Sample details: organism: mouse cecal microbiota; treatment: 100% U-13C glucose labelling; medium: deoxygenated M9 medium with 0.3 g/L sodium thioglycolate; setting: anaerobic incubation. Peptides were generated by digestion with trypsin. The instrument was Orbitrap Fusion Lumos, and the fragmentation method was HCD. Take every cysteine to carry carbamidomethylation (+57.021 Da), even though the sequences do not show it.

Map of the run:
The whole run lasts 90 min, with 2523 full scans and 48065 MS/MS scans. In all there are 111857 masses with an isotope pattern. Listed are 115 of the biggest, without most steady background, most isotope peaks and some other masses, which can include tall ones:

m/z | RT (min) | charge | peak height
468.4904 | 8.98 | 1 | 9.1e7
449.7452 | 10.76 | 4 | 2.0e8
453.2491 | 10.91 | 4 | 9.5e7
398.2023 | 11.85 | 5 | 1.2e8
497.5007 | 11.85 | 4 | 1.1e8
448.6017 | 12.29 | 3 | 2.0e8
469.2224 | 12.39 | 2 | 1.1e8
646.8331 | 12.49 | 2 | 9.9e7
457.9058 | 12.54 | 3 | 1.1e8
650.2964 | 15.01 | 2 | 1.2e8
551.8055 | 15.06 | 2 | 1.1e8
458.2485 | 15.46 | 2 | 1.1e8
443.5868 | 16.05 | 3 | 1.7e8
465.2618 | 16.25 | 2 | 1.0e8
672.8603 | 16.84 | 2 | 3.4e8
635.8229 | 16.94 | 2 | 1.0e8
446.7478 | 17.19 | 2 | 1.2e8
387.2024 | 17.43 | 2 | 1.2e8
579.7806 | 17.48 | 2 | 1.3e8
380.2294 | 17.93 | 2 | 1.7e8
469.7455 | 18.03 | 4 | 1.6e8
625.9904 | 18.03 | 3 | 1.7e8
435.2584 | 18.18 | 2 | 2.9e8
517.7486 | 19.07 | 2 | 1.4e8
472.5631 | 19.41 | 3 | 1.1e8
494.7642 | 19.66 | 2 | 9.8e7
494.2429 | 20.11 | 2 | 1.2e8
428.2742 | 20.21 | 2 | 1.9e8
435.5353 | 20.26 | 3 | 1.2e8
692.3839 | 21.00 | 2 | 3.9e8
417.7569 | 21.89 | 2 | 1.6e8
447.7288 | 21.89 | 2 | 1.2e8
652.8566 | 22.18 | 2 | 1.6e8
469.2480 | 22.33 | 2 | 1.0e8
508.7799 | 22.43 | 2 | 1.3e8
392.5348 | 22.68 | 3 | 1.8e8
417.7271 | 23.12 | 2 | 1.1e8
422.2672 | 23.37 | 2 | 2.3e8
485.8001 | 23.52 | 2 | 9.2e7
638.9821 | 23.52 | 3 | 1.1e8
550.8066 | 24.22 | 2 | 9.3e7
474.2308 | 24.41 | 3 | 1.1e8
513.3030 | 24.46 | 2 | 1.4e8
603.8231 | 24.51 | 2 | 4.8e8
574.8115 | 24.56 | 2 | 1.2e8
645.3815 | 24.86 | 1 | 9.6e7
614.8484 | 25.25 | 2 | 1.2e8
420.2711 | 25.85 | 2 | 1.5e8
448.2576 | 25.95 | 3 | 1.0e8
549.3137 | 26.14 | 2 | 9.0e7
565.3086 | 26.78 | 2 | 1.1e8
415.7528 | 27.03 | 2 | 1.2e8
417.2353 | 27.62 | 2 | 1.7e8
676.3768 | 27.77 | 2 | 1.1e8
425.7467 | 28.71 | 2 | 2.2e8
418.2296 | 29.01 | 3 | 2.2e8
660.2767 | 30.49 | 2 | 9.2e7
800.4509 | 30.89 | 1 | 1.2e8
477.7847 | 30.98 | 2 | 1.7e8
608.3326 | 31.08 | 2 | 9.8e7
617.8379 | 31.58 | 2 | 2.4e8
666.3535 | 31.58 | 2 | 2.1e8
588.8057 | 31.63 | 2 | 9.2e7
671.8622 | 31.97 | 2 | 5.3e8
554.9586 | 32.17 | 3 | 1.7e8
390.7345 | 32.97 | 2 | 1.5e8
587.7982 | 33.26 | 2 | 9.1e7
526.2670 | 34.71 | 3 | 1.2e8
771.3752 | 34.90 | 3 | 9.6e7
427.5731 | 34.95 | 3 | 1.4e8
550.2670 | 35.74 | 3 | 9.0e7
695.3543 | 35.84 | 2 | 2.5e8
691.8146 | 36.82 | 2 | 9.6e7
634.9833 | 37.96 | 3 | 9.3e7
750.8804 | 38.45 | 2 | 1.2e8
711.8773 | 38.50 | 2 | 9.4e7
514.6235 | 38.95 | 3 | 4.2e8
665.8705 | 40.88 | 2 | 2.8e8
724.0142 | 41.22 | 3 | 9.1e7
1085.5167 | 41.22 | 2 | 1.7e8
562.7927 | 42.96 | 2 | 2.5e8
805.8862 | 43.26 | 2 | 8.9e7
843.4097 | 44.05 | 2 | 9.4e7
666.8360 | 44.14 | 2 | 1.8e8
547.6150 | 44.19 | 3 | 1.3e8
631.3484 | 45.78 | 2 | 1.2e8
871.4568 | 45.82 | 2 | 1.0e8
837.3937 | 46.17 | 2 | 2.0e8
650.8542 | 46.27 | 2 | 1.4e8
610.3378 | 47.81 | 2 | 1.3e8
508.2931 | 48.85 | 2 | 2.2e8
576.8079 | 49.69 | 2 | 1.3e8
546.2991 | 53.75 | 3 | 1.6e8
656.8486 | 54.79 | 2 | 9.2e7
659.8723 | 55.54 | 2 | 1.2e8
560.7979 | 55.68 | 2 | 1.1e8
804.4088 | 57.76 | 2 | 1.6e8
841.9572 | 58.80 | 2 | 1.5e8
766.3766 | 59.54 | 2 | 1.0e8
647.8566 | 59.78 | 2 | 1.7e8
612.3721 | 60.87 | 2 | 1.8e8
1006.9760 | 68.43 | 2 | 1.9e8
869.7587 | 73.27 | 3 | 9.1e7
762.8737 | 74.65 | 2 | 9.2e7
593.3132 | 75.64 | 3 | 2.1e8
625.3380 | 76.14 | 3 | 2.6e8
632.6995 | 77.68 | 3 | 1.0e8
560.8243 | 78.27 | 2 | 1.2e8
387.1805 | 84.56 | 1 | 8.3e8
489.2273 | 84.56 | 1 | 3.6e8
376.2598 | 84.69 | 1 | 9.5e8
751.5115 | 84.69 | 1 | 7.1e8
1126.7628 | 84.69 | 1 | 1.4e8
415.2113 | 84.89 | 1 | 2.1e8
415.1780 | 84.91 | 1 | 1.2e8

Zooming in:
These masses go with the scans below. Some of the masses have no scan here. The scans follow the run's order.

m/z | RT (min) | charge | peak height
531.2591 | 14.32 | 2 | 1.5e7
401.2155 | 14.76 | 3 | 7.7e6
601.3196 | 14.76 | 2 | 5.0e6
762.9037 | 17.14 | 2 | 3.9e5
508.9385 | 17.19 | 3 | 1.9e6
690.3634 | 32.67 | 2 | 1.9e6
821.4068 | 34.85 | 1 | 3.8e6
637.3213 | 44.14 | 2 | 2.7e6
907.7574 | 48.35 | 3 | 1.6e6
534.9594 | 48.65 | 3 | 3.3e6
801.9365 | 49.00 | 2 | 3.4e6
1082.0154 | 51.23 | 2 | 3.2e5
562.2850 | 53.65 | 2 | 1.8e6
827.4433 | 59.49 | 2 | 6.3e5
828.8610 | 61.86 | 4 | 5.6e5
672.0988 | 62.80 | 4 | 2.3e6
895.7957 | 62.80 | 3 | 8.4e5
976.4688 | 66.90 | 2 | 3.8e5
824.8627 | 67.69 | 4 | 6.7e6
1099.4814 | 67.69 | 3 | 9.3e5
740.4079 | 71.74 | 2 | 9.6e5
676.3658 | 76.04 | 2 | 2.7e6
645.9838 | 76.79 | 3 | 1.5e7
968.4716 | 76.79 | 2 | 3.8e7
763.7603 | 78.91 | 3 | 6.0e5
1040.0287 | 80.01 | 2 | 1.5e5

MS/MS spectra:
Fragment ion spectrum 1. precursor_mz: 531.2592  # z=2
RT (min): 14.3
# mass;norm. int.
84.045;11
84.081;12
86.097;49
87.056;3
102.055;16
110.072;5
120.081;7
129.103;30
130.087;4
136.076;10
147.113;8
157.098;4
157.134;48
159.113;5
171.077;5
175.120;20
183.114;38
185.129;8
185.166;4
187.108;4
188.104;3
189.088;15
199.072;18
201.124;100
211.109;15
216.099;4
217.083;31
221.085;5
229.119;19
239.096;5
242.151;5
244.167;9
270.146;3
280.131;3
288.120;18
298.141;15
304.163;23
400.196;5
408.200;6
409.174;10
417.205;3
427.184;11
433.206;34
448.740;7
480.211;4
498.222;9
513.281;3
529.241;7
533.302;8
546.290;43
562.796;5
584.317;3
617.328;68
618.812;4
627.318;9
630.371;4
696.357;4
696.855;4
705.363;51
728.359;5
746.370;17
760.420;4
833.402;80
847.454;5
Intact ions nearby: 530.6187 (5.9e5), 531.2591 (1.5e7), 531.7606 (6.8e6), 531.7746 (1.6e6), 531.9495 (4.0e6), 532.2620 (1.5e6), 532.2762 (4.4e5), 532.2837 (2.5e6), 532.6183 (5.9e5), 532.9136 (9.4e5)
Best match: EVSEALEER, probability 99%
Labelled peaks:
imm. E-H2O 84.045
imm. L/I 86.097
a(1) 102.055
internal AL-CO 157.134
internal VS-CO 159.113
y(1) 175.120
internal AL 185.129
internal VS 187.108
internal SE-CO 189.088
internal SE-H2O 199.072
a(2) 201.124
b(2)-H2O 211.109
internal SE 217.083
b(2) 229.119
internal SEA 288.120
b(3)-H2O 298.141
y(2) 304.163
y(7)-H2O 2+ 408.200
y(7) 2+ 417.205
b(4)-H2O 427.184
y(3) 433.206
b(5)-H2O 498.222
y(4) 546.290
y(5) 617.328
y(6)-H2O 728.359
y(6) 746.370
y(7) 833.402

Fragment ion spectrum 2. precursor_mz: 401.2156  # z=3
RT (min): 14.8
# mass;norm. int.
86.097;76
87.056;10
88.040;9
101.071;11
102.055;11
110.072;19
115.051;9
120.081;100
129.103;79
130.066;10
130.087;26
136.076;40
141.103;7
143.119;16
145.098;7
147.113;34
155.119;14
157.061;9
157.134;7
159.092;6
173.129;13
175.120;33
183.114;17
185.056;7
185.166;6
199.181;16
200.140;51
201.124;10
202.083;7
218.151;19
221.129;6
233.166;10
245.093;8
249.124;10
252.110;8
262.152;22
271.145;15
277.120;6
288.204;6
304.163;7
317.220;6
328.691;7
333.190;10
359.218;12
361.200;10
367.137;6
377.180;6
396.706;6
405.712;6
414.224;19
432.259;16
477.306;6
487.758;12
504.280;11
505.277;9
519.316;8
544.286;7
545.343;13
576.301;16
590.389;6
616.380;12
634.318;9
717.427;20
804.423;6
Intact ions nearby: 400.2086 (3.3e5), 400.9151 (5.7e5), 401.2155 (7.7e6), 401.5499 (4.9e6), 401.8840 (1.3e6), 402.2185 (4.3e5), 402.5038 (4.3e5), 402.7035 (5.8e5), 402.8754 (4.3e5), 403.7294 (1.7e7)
Best match: NLFGNHTTVAK, probability 99%
Labelled peaks:
imm. L/I 86.097
a(1) 87.056
imm. H 110.072
imm. F 120.081
y(1)-H2O 129.103
y(1)-NH3 130.087
y(1) 147.113
a(2) 200.140
y(2)-NH3 201.124
y(2) 218.151
y(3) 317.220
y(6) 2+ 328.691
y(8)-NH3 2+ 405.712
y(8) 2+ 414.224
y(9) 2+ 487.758
y(5) 519.316

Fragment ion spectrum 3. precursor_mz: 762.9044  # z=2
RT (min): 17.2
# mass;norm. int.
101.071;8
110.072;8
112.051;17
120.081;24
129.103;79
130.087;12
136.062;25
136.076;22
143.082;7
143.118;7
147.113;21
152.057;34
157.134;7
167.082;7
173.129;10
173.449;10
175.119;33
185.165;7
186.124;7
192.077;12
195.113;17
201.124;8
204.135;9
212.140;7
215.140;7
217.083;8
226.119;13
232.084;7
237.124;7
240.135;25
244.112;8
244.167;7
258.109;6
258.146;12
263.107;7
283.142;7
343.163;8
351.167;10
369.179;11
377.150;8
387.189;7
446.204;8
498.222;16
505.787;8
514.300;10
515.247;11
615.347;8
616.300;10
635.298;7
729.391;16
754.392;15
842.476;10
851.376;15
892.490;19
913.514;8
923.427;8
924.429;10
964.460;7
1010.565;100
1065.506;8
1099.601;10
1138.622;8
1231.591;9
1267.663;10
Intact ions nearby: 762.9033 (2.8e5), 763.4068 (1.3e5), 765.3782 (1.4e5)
Best match: KEEQPALNTPIER, probability 99%
Labelled peaks:
imm. Q 101.071
y(1) 175.119
b(2)-H2O 240.135
b(2) 258.146
b(3)-H2O 369.179
b(3) 387.189
b(4)-NH3 498.222
y(9) 2+ 505.787
y(4) 514.300
b(4) 515.247
y(5) 615.347
y(6) 729.391
p-NH3 2+ 754.392
y(7) 842.476
y(8) 913.514
y(9) 1010.565
y(10) 1138.622
y(11) 1267.663

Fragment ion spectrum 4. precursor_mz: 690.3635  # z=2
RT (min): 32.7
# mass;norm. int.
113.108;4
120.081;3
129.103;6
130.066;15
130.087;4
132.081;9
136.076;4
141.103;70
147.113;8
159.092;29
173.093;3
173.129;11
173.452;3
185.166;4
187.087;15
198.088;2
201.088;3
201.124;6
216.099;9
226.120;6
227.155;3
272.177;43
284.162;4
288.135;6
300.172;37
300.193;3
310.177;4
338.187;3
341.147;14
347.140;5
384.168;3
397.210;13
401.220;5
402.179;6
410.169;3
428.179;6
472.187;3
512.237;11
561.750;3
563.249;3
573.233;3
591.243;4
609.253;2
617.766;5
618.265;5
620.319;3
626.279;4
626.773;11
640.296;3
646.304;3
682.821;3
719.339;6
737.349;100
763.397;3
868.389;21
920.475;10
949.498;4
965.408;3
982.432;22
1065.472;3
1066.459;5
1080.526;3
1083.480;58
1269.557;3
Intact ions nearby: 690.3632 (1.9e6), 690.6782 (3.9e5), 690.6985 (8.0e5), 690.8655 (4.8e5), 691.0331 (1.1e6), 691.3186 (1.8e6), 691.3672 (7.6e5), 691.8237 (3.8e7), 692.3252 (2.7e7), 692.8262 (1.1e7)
Best match: SIVMSVNAGSSSLK, probability 90%
Labelled peaks:
y(1)-H2O 129.103
y(1)-NH3 130.087
y(1) 147.113
a(2) 173.129
b(2) 201.124
b(3) 300.193
y(8) 763.397
y(10) 949.498

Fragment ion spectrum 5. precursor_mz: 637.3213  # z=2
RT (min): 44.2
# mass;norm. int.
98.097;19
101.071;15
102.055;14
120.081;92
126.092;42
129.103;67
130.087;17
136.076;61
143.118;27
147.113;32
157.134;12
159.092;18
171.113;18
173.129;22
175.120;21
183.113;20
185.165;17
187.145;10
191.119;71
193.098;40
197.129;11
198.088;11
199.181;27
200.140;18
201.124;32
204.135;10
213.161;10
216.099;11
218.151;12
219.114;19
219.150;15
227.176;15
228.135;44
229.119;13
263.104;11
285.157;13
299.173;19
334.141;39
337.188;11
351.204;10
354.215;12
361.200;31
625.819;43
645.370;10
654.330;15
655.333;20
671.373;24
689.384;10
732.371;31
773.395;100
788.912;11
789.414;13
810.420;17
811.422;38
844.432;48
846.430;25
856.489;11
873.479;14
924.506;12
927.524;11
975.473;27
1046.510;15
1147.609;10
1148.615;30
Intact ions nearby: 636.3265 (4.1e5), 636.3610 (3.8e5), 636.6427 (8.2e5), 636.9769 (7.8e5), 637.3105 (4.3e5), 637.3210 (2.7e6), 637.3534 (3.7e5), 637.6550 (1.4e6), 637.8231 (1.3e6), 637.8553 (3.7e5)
Best match: AGVAMAPVTDWR, probability 99%
Labelled peaks:
a(2) 101.071
imm. W 159.092
y(1) 175.120
a(3) 200.140
b(3) 228.135
b(4) 299.173
y(2) 361.200
y(6) 773.395
y(7) 844.432
y(8) 975.473
y(9) 1046.510

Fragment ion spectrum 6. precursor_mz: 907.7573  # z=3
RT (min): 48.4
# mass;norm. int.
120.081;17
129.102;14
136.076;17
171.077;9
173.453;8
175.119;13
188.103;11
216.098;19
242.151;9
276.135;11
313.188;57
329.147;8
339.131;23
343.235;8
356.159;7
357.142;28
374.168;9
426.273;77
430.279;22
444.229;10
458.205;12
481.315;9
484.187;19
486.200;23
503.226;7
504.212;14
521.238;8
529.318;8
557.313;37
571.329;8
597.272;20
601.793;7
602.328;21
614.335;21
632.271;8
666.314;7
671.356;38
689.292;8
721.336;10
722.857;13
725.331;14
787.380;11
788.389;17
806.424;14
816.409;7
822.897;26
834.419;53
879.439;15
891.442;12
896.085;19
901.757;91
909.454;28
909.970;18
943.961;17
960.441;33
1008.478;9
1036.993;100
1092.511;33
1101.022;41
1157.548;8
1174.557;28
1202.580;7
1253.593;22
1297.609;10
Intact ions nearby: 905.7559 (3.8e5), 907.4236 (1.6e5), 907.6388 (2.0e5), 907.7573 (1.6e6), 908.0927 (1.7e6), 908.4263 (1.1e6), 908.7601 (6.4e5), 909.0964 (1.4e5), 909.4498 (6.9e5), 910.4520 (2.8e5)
Best match: QSGTFQGEEIAELENKGDADGDGVVR, probability 99%
Labelled peaks:
imm. F 120.081
y(1) 175.119
a(2) 188.103
b(2) 216.098
internal FQ 276.135
internal GDGV 329.147
b(4)-H2O 356.159
b(4)-NH3 357.142
b(4) 374.168
y(4) 430.279
b(5)-H2O 503.226
b(5)-NH3 504.212
b(5) 521.238
y(12) 2+ 601.793
y(6) 602.328
b(6)-NH3 632.271
y(13) 2+ 666.314
b(7)-NH3 689.292
y(14) 2+ 722.857
y(15) 2+ 787.380
y(8) 788.389
y(16) 2+ 822.897
y(17) 2+ 879.439
p-H2O 3+ 901.757
y(18) 2+ 943.961
y(10) 960.441
y(19) 2+ 1008.478
y(20) 2+ 1036.993
y(21)-NH3 2+ 1092.511
y(21) 2+ 1101.022
y(22) 2+ 1174.557
y(12) 1202.580
y(24) 2+ 1253.593

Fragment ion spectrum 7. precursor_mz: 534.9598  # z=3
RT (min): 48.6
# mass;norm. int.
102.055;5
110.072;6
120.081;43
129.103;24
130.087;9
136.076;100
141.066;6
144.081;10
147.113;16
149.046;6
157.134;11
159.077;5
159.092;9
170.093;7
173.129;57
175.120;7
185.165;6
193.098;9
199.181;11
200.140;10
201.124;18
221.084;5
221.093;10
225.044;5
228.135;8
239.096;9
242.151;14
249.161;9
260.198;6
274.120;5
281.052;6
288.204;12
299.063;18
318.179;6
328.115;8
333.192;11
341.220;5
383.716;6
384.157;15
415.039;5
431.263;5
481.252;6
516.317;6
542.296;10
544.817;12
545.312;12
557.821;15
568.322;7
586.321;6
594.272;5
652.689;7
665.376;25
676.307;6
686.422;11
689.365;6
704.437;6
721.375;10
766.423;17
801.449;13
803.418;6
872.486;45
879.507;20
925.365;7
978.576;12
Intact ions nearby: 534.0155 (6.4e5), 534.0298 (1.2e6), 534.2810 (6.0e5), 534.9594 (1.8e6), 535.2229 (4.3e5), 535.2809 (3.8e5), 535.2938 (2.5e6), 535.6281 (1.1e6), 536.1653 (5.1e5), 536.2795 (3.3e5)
Best match: YGYLQVITPHIGNK, probability 99%
Labelled peaks:
imm. H 110.072
y(1)-H2O 129.103
y(1)-NH3 130.087
imm. Y 136.076
y(1) 147.113
a(2) 193.098
b(2) 221.093
y(3) 318.179
y(6) 2+ 333.192
internal LQV 341.220
y(7) 2+ 383.716
b(3) 384.157
y(4) 431.263
y(10)-H2O 2+ 544.817
y(10)-NH3 2+ 545.312
y(5) 568.322
y(6) 665.376
y(7) 766.423
y(8) 879.507
y(9) 978.576

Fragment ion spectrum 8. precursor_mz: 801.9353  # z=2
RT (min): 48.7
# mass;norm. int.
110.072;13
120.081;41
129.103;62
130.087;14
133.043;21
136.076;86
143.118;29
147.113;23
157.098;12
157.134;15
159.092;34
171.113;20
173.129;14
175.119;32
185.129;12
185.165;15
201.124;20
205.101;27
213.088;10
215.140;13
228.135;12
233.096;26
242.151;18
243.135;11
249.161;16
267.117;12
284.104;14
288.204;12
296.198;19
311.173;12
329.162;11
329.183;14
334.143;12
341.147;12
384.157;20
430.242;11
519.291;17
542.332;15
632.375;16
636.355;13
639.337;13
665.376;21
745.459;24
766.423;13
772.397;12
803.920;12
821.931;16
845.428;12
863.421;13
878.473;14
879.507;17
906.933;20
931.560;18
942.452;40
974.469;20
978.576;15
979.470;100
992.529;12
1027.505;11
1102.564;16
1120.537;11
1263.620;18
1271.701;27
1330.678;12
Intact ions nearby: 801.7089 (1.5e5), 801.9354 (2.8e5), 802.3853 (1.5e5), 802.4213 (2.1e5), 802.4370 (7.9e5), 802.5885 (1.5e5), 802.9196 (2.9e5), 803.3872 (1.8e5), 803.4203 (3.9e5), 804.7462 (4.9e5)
Same neutral mass as scan 7, at another charge and at about the same time. Recurring here: that scan's b(3), y(1), y(6), y(7), y(8) and y(9).
Best match: YGYLQVITPHIGNK, probability 90%
Labelled peaks:
imm. H 110.072
y(1)-H2O 129.103
y(1)-NH3 130.087
imm. Y 136.076
y(1) 147.113
b(3) 384.157
y(6) 665.376
y(7) 766.423
y(8) 879.507
y(9) 978.576

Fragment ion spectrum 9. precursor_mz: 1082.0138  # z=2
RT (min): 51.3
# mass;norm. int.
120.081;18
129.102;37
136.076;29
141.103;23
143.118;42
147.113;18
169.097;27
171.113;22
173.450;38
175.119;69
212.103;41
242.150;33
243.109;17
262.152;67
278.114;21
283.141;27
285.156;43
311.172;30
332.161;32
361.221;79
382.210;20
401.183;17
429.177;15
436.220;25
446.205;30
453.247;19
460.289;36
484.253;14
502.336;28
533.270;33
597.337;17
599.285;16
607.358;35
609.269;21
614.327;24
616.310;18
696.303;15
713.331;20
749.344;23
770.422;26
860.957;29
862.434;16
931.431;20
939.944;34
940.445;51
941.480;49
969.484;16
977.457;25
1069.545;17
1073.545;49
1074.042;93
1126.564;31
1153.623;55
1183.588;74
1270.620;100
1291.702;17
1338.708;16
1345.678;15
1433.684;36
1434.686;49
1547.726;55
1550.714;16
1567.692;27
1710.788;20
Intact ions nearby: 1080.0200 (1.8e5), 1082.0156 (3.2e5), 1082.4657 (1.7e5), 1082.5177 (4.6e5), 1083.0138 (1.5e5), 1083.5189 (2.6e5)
Best match: GINPAYNYSGGQGNYFVVSR, probability 99%
Labelled peaks:
imm. F 120.081
imm. Y 136.076
internal PA-CO 141.103
a(2) 143.118
internal PA 169.097
b(2) 171.113
y(1) 175.119
internal NP 212.103
internal GGQ 243.109
y(2) 262.152
internal YN 278.114
internal NPA 283.141
b(3) 285.156
internal PAY 332.161
y(3) 361.221
b(4) 382.210
b(5)-NH3 436.220
internal NPAY 446.205
b(5) 453.247
y(4) 460.289
b(6)-NH3 599.285
y(5) 607.358
internal PAYNY 609.269
b(6) 616.310
internal PAYNYS 696.303
b(7)-NH3 713.331
y(6) 770.422
y(17)-NH3 2+ 931.431
y(17) 2+ 939.944
y(17) 2+ isotope 940.445
y(8) 941.480
y(9) 1069.545
y(10) 1126.564
y(11) 1183.588
y(12) 1270.620
y(13) 1433.684
y(13) isotope 1434.686
y(14) 1547.726
y(15) 1710.788

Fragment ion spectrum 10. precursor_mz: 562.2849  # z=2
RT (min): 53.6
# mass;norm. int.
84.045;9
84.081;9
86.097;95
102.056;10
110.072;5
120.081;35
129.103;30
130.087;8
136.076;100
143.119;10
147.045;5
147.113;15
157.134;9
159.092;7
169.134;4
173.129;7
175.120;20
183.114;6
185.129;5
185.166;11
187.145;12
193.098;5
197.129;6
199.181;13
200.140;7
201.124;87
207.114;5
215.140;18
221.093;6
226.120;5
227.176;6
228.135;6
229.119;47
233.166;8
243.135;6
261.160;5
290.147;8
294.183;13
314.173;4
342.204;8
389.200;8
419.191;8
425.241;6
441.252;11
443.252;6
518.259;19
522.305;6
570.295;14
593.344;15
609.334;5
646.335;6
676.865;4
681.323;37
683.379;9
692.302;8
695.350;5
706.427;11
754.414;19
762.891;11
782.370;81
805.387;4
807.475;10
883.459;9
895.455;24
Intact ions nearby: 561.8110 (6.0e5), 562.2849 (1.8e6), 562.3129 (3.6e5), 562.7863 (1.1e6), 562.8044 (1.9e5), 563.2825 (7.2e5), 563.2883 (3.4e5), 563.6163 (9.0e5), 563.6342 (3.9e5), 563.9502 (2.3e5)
Best match: DLITYVEDR, probability 99%
Labelled peaks:
imm. E-H2O 84.045
imm. L/I 86.097
imm. E 102.056
imm. Y 136.076
y(1) 175.120
internal IT-CO 187.145
internal IT-H2O 197.129
internal LI-CO 199.181
a(2) 201.124
internal IT 215.140
internal LI 227.176
b(2) 229.119
y(2) 290.147
b(3) 342.204
y(3) 419.191
b(4)-H2O 425.241
b(4) 443.252
y(4) 518.259
y(5) 681.323
y(6) 782.370
y(7) 895.455
Probable co-eluting peptide: YGDNKNLEAIEFFK, charge 3, m/z 563.28; its peaks: y(1) 147.113, b(2) 221.093, y(2) 294.183, y(3) 441.252, y(4) 570.295, y(5) 683.379, b(6) 692.302, y(6) 754.414, b(7) 805.387, y(7) 883.459

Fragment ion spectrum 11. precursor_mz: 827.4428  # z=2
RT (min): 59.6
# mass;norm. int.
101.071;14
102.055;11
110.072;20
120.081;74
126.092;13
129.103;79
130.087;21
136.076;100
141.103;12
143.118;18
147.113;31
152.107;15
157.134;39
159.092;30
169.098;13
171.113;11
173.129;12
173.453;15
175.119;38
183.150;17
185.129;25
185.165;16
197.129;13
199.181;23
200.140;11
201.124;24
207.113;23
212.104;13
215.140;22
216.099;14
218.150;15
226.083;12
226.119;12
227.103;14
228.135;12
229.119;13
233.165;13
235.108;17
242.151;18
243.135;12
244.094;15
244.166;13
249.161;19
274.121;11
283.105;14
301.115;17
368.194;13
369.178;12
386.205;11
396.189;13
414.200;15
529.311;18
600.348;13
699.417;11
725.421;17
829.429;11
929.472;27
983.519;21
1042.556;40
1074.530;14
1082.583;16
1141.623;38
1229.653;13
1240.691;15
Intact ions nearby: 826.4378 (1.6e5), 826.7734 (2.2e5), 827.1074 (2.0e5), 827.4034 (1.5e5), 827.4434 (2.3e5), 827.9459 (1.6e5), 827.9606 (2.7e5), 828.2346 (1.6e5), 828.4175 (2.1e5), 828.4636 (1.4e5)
Best match: ENGLVVLDDVAPVSAR, probability 99%
Labelled peaks:
a(1) 102.055
y(1) 175.119
a(2) 216.099
b(2)-H2O 226.083
b(2) 244.094
b(3)-H2O 283.105
b(3) 301.115
a(4) 386.205
b(4)-H2O 396.189
b(4) 414.200
y(5) 529.311
y(6) 600.348
y(7) 699.417
b(7) 725.421
y(9) 929.472
y(10) 1042.556
y(11) 1141.623
y(12) 1240.691

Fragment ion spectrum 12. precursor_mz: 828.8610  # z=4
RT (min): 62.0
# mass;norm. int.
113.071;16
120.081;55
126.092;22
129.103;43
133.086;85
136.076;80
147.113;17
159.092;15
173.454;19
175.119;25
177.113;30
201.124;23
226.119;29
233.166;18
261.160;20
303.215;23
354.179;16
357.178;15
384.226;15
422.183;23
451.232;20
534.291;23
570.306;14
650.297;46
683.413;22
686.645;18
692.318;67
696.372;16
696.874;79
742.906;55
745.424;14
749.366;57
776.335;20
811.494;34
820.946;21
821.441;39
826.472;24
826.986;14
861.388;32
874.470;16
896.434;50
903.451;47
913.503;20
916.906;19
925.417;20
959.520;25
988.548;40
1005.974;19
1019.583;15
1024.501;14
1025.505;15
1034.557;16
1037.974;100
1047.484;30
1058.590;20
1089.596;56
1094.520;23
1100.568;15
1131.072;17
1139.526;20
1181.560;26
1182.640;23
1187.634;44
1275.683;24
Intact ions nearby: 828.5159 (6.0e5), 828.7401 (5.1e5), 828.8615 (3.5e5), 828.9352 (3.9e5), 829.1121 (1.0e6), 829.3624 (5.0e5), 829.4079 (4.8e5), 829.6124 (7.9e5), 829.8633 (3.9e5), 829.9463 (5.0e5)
Best match: GMFSMMNYYLPQQGIASM(ox)HCSANTDKEGK, probability 60%; something else, probability 40%
Labelled peaks:
imm. F 120.081
y(1)-H2O 129.103
imm. Y 136.076
y(1) 147.113
internal PQQ 354.179
y(19) 3+ 692.318
y(14) 2+ 776.335
y(16) 2+ 861.388
y(17)-NH3 2+ 916.906
y(17) 2+ 925.417
y(19)-CH4SO 2+ 1005.974
y(19) 2+ 1037.974
y(20) 2+ 1094.520
Probable co-eluting peptide: GNPTVEVDVILESGAR, charge 2, m/z 828.43; its peaks: y(1) 175.119, y(7) 745.424, y(9) 959.520, y(10) 1058.590, y(11) 1187.634

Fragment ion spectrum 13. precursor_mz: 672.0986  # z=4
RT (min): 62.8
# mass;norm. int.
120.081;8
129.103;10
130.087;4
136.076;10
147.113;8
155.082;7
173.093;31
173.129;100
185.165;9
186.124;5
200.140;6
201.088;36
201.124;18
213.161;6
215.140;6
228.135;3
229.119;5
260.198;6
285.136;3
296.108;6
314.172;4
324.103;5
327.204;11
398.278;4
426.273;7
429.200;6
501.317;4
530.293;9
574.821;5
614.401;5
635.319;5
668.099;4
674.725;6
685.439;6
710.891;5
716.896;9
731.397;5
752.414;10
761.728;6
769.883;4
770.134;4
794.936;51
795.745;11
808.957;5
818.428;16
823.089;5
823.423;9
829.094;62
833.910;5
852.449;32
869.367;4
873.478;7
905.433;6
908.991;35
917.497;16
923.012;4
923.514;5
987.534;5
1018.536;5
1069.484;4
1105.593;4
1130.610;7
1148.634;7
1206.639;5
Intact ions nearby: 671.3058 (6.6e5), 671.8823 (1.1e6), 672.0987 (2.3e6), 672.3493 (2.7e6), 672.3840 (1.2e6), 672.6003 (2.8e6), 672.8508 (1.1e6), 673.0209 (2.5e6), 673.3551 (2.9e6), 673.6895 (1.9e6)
Best match: SITTDGHEVELAGNIGGFKDVEGVLK, probability 90%
Labelled peaks:
imm. F 120.081
y(1)-H2O 129.103
y(1)-NH3 130.087
y(1) 147.113
a(2) 173.129
b(2) 201.124
internal IGG 228.135
y(2) 260.198
internal ELA 314.172
y(4)-H2O 398.278
y(11) 2+ 574.821
y(14) 2+ 716.896
y(15) 2+ 752.414
y(22) 3+ 761.728
y(16) 2+ 808.957
y(24) 3+ 829.094
y(17) 2+ 873.478
y(18) 2+ 923.012
y(18) 2+ isotope 923.514
y(19) 2+ 987.534
b(10) 1069.484
y(11) 1148.634

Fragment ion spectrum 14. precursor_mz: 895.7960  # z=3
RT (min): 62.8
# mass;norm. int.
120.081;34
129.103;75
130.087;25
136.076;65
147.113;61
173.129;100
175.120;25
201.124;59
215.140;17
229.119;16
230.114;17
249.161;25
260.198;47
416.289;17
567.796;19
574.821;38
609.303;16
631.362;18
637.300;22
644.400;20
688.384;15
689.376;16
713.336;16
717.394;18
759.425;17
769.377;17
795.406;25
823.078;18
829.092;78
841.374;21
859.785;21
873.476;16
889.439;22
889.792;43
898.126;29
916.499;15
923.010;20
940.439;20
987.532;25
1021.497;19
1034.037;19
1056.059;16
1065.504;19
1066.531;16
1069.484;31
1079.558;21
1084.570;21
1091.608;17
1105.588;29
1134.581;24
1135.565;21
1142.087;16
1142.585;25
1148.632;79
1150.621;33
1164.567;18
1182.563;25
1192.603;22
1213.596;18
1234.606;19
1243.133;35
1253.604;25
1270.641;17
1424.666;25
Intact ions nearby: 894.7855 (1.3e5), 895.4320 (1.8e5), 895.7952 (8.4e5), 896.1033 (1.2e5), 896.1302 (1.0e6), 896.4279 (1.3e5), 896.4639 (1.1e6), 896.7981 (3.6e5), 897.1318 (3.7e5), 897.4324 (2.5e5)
Same neutral mass as scan 13, at another charge and at about the same time. Shared peaks include scan 13's y(1), y(2), y(11), y(11) 2+, y(17) 2+, y(18) 2+, y(19) 2+ and y(24) 3+.
Best match: SITTDGHEVELAGNIGGFKDVEGVLK, probability 99%
Labelled peaks:
imm. F 120.081
y(1)-H2O 129.103
y(1)-NH3 130.087
y(1) 147.113
a(2) 173.129
b(2) 201.124
internal IT 215.140
internal EV 229.119
y(2) 260.198
y(4) 416.289
y(11) 2+ 574.821
y(12) 2+ 631.362
y(6) 644.400
y(13) 2+ 688.384
y(7) 759.425
b(15) 2+ 769.377
y(23) 3+ 795.406
y(24) 3+ 829.092
b(8) 841.374
y(17) 2+ 873.476
p-H2O 3+ 889.792
y(18) 2+ 923.010
b(9) 940.439
y(19) 2+ 987.532
b(20) 2+ 1021.497
y(20) 2+ 1056.059
b(10) 1069.484
y(21) 2+ 1084.570
y(10) 1091.608
y(22) 2+ 1142.087
y(22) 2+ isotope 1142.585
y(11) 1148.632
b(11)-H2O 1164.567
b(11) 1182.563
y(23) 2+ 1192.603
b(24) 2+ 1213.596
y(24) 2+ 1243.133
b(12) 1253.604
b(14) 1424.666

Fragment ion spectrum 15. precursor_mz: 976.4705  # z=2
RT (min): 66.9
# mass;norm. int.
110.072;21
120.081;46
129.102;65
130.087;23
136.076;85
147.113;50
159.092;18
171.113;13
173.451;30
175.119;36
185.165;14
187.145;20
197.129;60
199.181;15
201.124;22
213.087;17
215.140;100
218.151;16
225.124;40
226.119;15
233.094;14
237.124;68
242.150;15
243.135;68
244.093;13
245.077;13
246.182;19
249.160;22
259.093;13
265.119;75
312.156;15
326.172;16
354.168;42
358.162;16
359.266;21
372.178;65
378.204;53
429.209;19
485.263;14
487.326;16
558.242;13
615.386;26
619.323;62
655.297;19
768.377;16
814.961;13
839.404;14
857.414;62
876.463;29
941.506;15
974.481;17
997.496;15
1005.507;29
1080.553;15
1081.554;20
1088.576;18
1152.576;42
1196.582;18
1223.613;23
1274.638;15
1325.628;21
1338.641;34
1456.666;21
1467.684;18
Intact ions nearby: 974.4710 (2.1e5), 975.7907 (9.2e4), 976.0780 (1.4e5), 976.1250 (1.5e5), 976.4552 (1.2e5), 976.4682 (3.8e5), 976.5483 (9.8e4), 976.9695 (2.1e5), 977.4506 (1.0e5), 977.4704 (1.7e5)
Best match: EIELEDAFENM(ox)GAQLVK, probability 99%
Labelled peaks:
imm. F 120.081
y(1)-H2O 129.102
y(1)-NH3 130.087
y(1) 147.113
a(2) 215.140
b(2)-H2O 225.124
b(2) 243.135
y(2) 246.182
b(3)-H2O 354.168
internal LED 358.162
y(3) 359.266
b(3) 372.178
b(4) 485.263
y(4) 487.326
y(6) 615.386
y(8) 876.463
y(9)-CH4SO 941.506
y(9) 1005.507
y(10)-CH4SO 1088.576
y(10) 1152.576
y(11) 1223.613
y(12)-CH4SO 1274.638
y(12) 1338.641
y(13) 1467.684

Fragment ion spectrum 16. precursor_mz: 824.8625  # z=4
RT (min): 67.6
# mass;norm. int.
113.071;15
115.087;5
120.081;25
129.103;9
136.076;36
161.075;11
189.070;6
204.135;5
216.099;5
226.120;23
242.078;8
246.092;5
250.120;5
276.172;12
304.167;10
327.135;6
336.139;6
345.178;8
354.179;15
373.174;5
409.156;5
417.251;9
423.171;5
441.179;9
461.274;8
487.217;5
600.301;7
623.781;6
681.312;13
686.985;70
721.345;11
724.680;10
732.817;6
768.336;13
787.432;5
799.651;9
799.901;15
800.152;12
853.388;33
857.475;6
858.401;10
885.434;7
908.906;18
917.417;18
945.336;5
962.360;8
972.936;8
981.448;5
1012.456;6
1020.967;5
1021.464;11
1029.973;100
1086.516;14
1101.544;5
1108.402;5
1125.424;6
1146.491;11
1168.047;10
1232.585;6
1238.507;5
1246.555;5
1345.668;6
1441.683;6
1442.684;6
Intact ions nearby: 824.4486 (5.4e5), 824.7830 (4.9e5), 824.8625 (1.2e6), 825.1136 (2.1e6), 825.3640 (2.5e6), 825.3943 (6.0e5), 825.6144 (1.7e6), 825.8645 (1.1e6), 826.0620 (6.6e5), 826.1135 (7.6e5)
Best match: GMFSMMNYYLPQQGIASMHCSANTDKEGK, probability 99%
Labelled peaks:
imm. F 120.081
y(1)-H2O 129.103
imm. Y 136.076
a(2) 161.075
b(2) 189.070
y(2) 204.135
internal NT 216.099
internal PQ 226.120
internal MN 246.092
internal YY 327.135
b(3) 336.139
internal TDK 345.178
internal PQQ 354.179
internal DKE 373.174
internal MNY 409.156
b(4) 423.171
internal NYY 441.179
y(4) 461.274
y(11) 2+ 623.781
y(19) 3+ 686.985
y(20) 3+ 724.680
y(13) 2+ 732.817
y(14) 2+ 768.336
y(16) 2+ 853.388
y(17)-NH3 2+ 908.906
y(17) 2+ 917.417
b(8)-NH3 945.336
b(8) 962.360
y(18)-NH3 2+ 972.936
y(18) 2+ 981.448
y(19)-H2O 2+ 1020.967
y(19)-NH3 2+ 1021.464
y(19) 2+ 1029.973
y(20) 2+ 1086.516
b(9)-NH3 1108.402
b(9) 1125.424
y(21) 2+ 1168.047
b(10) 1238.507
y(11) 1246.555

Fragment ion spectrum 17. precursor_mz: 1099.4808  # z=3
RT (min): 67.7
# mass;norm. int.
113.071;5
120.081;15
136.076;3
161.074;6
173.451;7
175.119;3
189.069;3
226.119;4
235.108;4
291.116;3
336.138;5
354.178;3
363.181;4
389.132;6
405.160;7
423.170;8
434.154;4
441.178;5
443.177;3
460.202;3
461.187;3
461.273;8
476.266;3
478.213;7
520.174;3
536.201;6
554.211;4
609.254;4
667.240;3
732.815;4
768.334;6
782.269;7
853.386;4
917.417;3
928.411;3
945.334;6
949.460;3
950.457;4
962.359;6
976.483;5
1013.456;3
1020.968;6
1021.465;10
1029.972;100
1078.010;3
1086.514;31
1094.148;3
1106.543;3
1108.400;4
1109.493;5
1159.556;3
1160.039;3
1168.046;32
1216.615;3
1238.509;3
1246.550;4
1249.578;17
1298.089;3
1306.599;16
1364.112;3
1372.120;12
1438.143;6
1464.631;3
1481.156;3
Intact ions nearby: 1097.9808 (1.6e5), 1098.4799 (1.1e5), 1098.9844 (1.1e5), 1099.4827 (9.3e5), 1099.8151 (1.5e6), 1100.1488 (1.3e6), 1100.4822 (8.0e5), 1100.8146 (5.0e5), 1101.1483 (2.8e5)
Same neutral mass as scan 16, at another charge and at about the same time. Recurring here: scan 16's y(11), y(13) 2+, y(14) 2+, y(16) 2+, y(17) 2+, y(19) 2+, y(20) 2+ and y(21) 2+.
Best match: GMFSMMNYYLPQQGIASMHCSANTDKEGK, probability 99%
Labelled peaks:
imm. F 120.081
imm. Y 136.076
a(2) 161.074
b(2) 189.069
internal PQ 226.119
internal FS 235.108
b(3) 336.138
internal PQQ 354.178
b(4)-H2O 405.160
b(4) 423.170
internal NYY 441.178
y(4) 461.273
b(5)-H2O 536.201
b(5) 554.211
b(6)-H2O 667.240
y(13) 2+ 732.815
y(14) 2+ 768.334
b(7)-NH3 782.269
y(16) 2+ 853.386
y(17) 2+ 917.417
b(8)-NH3 945.334
y(9) 949.460
y(9) isotope 950.457
b(8) 962.359
y(19)-H2O 2+ 1020.968
y(19)-NH3 2+ 1021.465
y(19) 2+ 1029.972
y(20)-NH3 2+ 1078.010
y(20) 2+ 1086.514
b(9)-NH3 1108.400
y(10) 1109.493
y(21) 2+ 1168.046
b(10) 1238.509
y(11) 1246.550
y(22) 2+ 1249.578
y(23)-NH3 2+ 1298.089
y(23) 2+ 1306.599
y(24) 2+ 1372.120
y(13) 1464.631
y(26) 2+ 1481.156

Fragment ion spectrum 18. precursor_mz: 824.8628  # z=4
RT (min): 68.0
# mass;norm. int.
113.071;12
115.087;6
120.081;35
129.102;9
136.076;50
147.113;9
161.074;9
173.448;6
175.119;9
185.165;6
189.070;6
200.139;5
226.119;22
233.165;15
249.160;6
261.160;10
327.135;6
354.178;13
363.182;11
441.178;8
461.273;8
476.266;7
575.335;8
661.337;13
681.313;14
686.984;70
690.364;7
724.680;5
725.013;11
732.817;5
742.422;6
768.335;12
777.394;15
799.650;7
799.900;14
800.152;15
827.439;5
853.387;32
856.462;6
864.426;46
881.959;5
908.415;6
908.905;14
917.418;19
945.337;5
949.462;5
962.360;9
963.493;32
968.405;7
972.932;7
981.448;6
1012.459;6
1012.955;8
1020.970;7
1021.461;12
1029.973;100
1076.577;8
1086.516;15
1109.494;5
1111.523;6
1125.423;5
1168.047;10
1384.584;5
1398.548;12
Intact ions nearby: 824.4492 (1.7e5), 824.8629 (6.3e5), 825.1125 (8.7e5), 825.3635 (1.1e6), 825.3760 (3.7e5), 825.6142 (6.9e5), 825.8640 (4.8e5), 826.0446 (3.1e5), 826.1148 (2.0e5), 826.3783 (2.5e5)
The same precursor as scan 16 and at about the same time. The peaks in common include that scan's y(16) 2+, y(17) 2+, y(18) 2+, y(19) 2+, y(19) 3+, y(20) 2+, y(20) 3+ and y(21) 2+.
Best match: GMFSMMNYYLPQQGIASMHCSANTDKEGK, probability 90%
Labelled peaks:
imm. F 120.081
y(1)-H2O 129.102
imm. Y 136.076
y(1) 147.113
a(2) 161.074
b(2) 189.070
internal PQ 226.119
internal YY 327.135
internal PQQ 354.178
internal NYY 441.178
y(4) 461.273
y(19) 3+ 686.984
y(20) 3+ 724.680
y(20) 3+ isotope 725.013
y(13) 2+ 732.817
y(14) 2+ 768.335
y(16) 2+ 853.387
y(17)-H2O 2+ 908.415
y(17)-NH3 2+ 908.905
y(17) 2+ 917.418
b(8)-NH3 945.337
y(9) 949.462
b(8) 962.360
y(18)-NH3 2+ 972.932
y(18) 2+ 981.448
y(19)-H2O 2+ 1020.970
y(19)-NH3 2+ 1021.461
y(19) 2+ 1029.973
y(20) 2+ 1086.516
y(10) 1109.494
b(9) 1125.423
y(21) 2+ 1168.047
Probable co-eluting peptide: AAANESFGYNEDEIVSSDIVGMR, charge 3, m/z 825.38; its peaks: y(1) 175.119, y(3) 363.182, y(5) 575.335, y(6) 690.364, y(7) 777.394, y(8) 864.426, y(9) 963.493, y(10) 1076.577, b(13) 1398.548

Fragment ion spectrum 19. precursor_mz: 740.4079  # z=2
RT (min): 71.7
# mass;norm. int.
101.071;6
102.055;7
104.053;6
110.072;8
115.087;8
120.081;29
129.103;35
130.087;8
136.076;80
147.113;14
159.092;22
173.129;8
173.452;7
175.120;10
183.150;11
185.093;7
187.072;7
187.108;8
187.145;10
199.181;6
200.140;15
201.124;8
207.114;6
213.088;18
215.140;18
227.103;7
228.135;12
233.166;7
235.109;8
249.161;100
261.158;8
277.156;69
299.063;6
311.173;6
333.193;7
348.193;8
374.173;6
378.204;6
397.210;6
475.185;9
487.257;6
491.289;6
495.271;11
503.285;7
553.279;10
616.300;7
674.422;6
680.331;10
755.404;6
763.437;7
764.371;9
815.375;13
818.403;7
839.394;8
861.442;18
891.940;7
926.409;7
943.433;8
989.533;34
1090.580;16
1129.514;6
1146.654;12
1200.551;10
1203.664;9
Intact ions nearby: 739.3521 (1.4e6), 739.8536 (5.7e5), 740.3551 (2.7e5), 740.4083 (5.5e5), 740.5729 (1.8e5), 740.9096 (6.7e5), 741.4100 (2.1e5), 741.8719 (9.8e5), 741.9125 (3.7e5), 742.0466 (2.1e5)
Best match: LYITPEFLELNK, probability 99%
Labelled peaks:
imm. E 102.055
imm. F 120.081
y(1)-H2O 129.103
y(1)-NH3 130.087
imm. Y 136.076
y(1) 147.113
internal IT-CO 187.145
internal LN-CO 200.140
internal IT 215.140
internal PE 227.103
internal LN 228.135
a(2) 249.161
y(2) 261.158
b(2) 277.156
internal PEF 374.173
internal YIT 378.204
internal PEFL 487.257
b(4) 491.289
y(8) 2+ 495.271
y(4) 503.285
internal PEFLE 616.300
y(6) 763.437
y(8) 989.533
y(9) 1090.580
y(10) 1203.664
Probable co-eluting peptide: LYAWQFDGYWK, charge 2, m/z 738.85; its peaks: y(2) 333.193, b(3) 348.193, y(4) 553.279, y(6) 815.375, y(7) 943.433, y(8) 1129.514, y(9) 1200.551

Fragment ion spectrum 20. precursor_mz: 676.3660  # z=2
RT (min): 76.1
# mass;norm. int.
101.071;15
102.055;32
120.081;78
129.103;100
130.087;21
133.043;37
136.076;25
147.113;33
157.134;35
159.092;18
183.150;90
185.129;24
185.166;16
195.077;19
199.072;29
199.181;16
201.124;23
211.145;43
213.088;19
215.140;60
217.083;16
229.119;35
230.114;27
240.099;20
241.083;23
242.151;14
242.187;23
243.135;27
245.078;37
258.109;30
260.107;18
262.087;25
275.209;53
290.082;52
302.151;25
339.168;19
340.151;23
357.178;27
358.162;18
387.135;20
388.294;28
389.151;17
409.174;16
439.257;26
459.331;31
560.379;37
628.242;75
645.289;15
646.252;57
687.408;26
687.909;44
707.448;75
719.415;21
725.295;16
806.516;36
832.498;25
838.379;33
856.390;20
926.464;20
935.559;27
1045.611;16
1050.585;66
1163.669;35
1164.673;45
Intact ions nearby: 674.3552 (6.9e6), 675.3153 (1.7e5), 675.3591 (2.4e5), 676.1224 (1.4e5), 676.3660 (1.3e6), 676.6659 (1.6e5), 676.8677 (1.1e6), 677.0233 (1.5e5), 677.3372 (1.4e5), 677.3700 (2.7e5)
Best match: ALIQFFLDEAGK, probability 90%
Labelled peaks:
imm. Q 101.071
imm. E 102.055
imm. F 120.081
y(1)-H2O 129.103
y(1)-NH3 130.087
y(1) 147.113
a(2) 157.134
b(2) 185.129
y(8) 926.464

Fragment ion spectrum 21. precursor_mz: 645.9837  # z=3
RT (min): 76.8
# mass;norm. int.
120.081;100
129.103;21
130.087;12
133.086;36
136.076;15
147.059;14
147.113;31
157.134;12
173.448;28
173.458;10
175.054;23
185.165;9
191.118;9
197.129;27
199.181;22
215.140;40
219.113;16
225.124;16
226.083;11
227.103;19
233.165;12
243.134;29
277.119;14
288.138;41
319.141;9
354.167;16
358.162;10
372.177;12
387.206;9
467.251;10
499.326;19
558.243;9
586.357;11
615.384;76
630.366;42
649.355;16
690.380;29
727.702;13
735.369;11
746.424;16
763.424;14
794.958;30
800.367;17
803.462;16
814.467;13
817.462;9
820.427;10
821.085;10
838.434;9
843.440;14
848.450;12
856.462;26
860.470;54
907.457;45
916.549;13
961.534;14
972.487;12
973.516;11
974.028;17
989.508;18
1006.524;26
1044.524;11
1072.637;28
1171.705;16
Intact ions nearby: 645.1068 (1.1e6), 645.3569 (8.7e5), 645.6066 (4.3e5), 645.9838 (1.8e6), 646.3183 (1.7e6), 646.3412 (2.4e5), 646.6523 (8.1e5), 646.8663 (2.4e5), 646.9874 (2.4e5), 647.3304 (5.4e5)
Relative to scan 15, the neutral mass is about 16.00 Da lighter. Recurring here: that scan's b(2), b(3), y(1) and y(6). Shifted by that mass: that scan's y(8) to 860.470, y(9) to 989.508.
Best match: EIELEDAFENMGAQLVK, probability 99%
Labelled peaks:
imm. F 120.081
y(1)-H2O 129.103
y(1)-NH3 130.087
y(1) 147.113
a(2) 215.140
b(2)-H2O 225.124
b(2) 243.134
b(3)-H2O 354.167
internal LED 358.162
b(3) 372.177
b(4)-H2O 467.251
y(6) 615.384
y(7) 746.424
b(7) 800.367
y(8)-NH3 843.440
y(8) 860.470
y(9)-NH3 972.487
y(9) 989.508

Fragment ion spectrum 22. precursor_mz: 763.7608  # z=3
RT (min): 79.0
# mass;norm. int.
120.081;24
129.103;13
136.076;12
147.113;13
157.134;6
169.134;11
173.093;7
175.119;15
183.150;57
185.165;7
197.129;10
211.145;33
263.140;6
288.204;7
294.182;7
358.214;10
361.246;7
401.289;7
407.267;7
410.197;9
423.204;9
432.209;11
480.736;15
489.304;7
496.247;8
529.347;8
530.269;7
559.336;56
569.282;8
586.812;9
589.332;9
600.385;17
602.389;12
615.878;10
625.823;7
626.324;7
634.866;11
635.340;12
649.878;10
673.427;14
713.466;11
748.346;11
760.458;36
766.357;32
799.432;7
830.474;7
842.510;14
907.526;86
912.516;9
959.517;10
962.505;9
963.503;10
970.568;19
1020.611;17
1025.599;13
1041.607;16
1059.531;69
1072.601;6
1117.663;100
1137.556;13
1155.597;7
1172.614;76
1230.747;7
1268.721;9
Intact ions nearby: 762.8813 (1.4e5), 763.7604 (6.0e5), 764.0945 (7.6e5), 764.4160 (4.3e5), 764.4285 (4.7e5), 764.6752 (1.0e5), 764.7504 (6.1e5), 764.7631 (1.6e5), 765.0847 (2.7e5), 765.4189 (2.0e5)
Best match: KGSMFNTPPVLPIFSALQTLK, probability 99%
Labelled peaks:
imm. F 120.081
y(1)-H2O 129.103
y(1) 147.113
internal PV-CO 169.134
internal LP-CO 183.150
internal PV 197.129
internal LP 211.145
internal PPV 294.182
internal PIF 358.214
y(3) 361.246
internal PPVL 407.267
b(8)-H2O 2+ 423.204
b(8) 2+ 432.209
b(9) 2+ 480.736
y(4) 489.304
b(10) 2+ 530.269
y(10) 2+ 559.336
b(11) 2+ 586.812
y(5) 602.389
y(11) 2+ 615.878
b(12) 2+ 635.340
y(6) 673.427
b(7)-H2O 748.346
y(7) 760.458
b(7) 766.357
y(8) 907.526
y(9) 1020.611
b(10) 1059.531
y(10) 1117.663
b(11)-NH3 1155.597
b(11) 1172.614
y(11) 1230.747

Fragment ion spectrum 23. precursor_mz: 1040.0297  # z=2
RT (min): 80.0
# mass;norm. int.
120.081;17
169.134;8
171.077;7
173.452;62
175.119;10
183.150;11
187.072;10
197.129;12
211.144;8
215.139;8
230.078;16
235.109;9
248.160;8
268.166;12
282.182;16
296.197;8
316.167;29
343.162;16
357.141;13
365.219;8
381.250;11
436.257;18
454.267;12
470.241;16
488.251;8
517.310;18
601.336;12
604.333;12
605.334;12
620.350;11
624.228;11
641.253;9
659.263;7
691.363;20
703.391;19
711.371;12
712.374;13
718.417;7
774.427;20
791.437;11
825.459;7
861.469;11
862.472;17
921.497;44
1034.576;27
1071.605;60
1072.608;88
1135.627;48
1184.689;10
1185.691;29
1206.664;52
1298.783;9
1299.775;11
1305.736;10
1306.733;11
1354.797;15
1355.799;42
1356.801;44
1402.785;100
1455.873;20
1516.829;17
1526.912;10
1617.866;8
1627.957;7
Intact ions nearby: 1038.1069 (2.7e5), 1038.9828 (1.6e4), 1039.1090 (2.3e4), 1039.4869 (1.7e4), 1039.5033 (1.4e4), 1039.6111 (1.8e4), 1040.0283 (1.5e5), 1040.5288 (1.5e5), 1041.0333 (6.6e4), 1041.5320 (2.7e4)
Best match: GESTSTNPVATIFAWTGALR, probability 99%
Labelled peaks:
imm. F 120.081
y(1) 175.119
b(2) 187.072
internal PVA 268.166
b(4)-H2O 357.141
y(5) 517.310
b(7)-H2O 659.263
y(6) 703.391
y(7) 774.427
y(8) 921.497
y(9) 1034.576
y(10) 1135.627
y(11) 1206.664
y(12) 1305.736
y(12) isotope 1306.733
y(13) 1402.785
y(14) 1516.829
y(15) 1617.866

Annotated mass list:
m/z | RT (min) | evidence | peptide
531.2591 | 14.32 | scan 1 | EVSEALEER
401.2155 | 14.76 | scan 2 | NLFGNHTTVAK
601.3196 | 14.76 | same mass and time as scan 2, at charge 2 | NLFGNHTTVAK
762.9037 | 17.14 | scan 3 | KEEQPALNTPIER
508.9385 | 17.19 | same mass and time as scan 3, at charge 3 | KEEQPALNTPIER
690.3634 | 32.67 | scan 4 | SIVMSVNAGSSSLK
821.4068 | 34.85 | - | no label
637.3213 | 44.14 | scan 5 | AGVAMAPVTDWR
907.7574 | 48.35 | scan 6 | QSGTFQGEEIAELENKGDADGDGVVR
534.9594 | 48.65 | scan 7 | YGYLQVITPHIGNK
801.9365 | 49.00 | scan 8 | YGYLQVITPHIGNK
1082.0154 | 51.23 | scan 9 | GINPAYNYSGGQGNYFVVSR
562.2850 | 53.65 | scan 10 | DLITYVEDR
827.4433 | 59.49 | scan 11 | ENGLVVLDDVAPVSAR
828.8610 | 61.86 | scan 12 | GMFSMMNYYLPQQGIASM(ox)HCSANTDKEGK (uncertain)
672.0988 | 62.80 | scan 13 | SITTDGHEVELAGNIGGFKDVEGVLK
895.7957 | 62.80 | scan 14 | SITTDGHEVELAGNIGGFKDVEGVLK
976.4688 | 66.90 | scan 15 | EIELEDAFENM(ox)GAQLVK
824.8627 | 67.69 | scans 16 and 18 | GMFSMMNYYLPQQGIASMHCSANTDKEGK
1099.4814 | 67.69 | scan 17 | GMFSMMNYYLPQQGIASMHCSANTDKEGK
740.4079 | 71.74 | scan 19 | LYITPEFLELNK
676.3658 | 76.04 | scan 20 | ALIQFFLDEAGK
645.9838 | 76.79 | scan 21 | EIELEDAFENMGAQLVK
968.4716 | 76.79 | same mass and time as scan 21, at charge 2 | EIELEDAFENMGAQLVK
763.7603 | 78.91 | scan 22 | KGSMFNTPPVLPIFSALQTLK
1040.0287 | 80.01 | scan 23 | GESTSTNPVATIFAWTGALR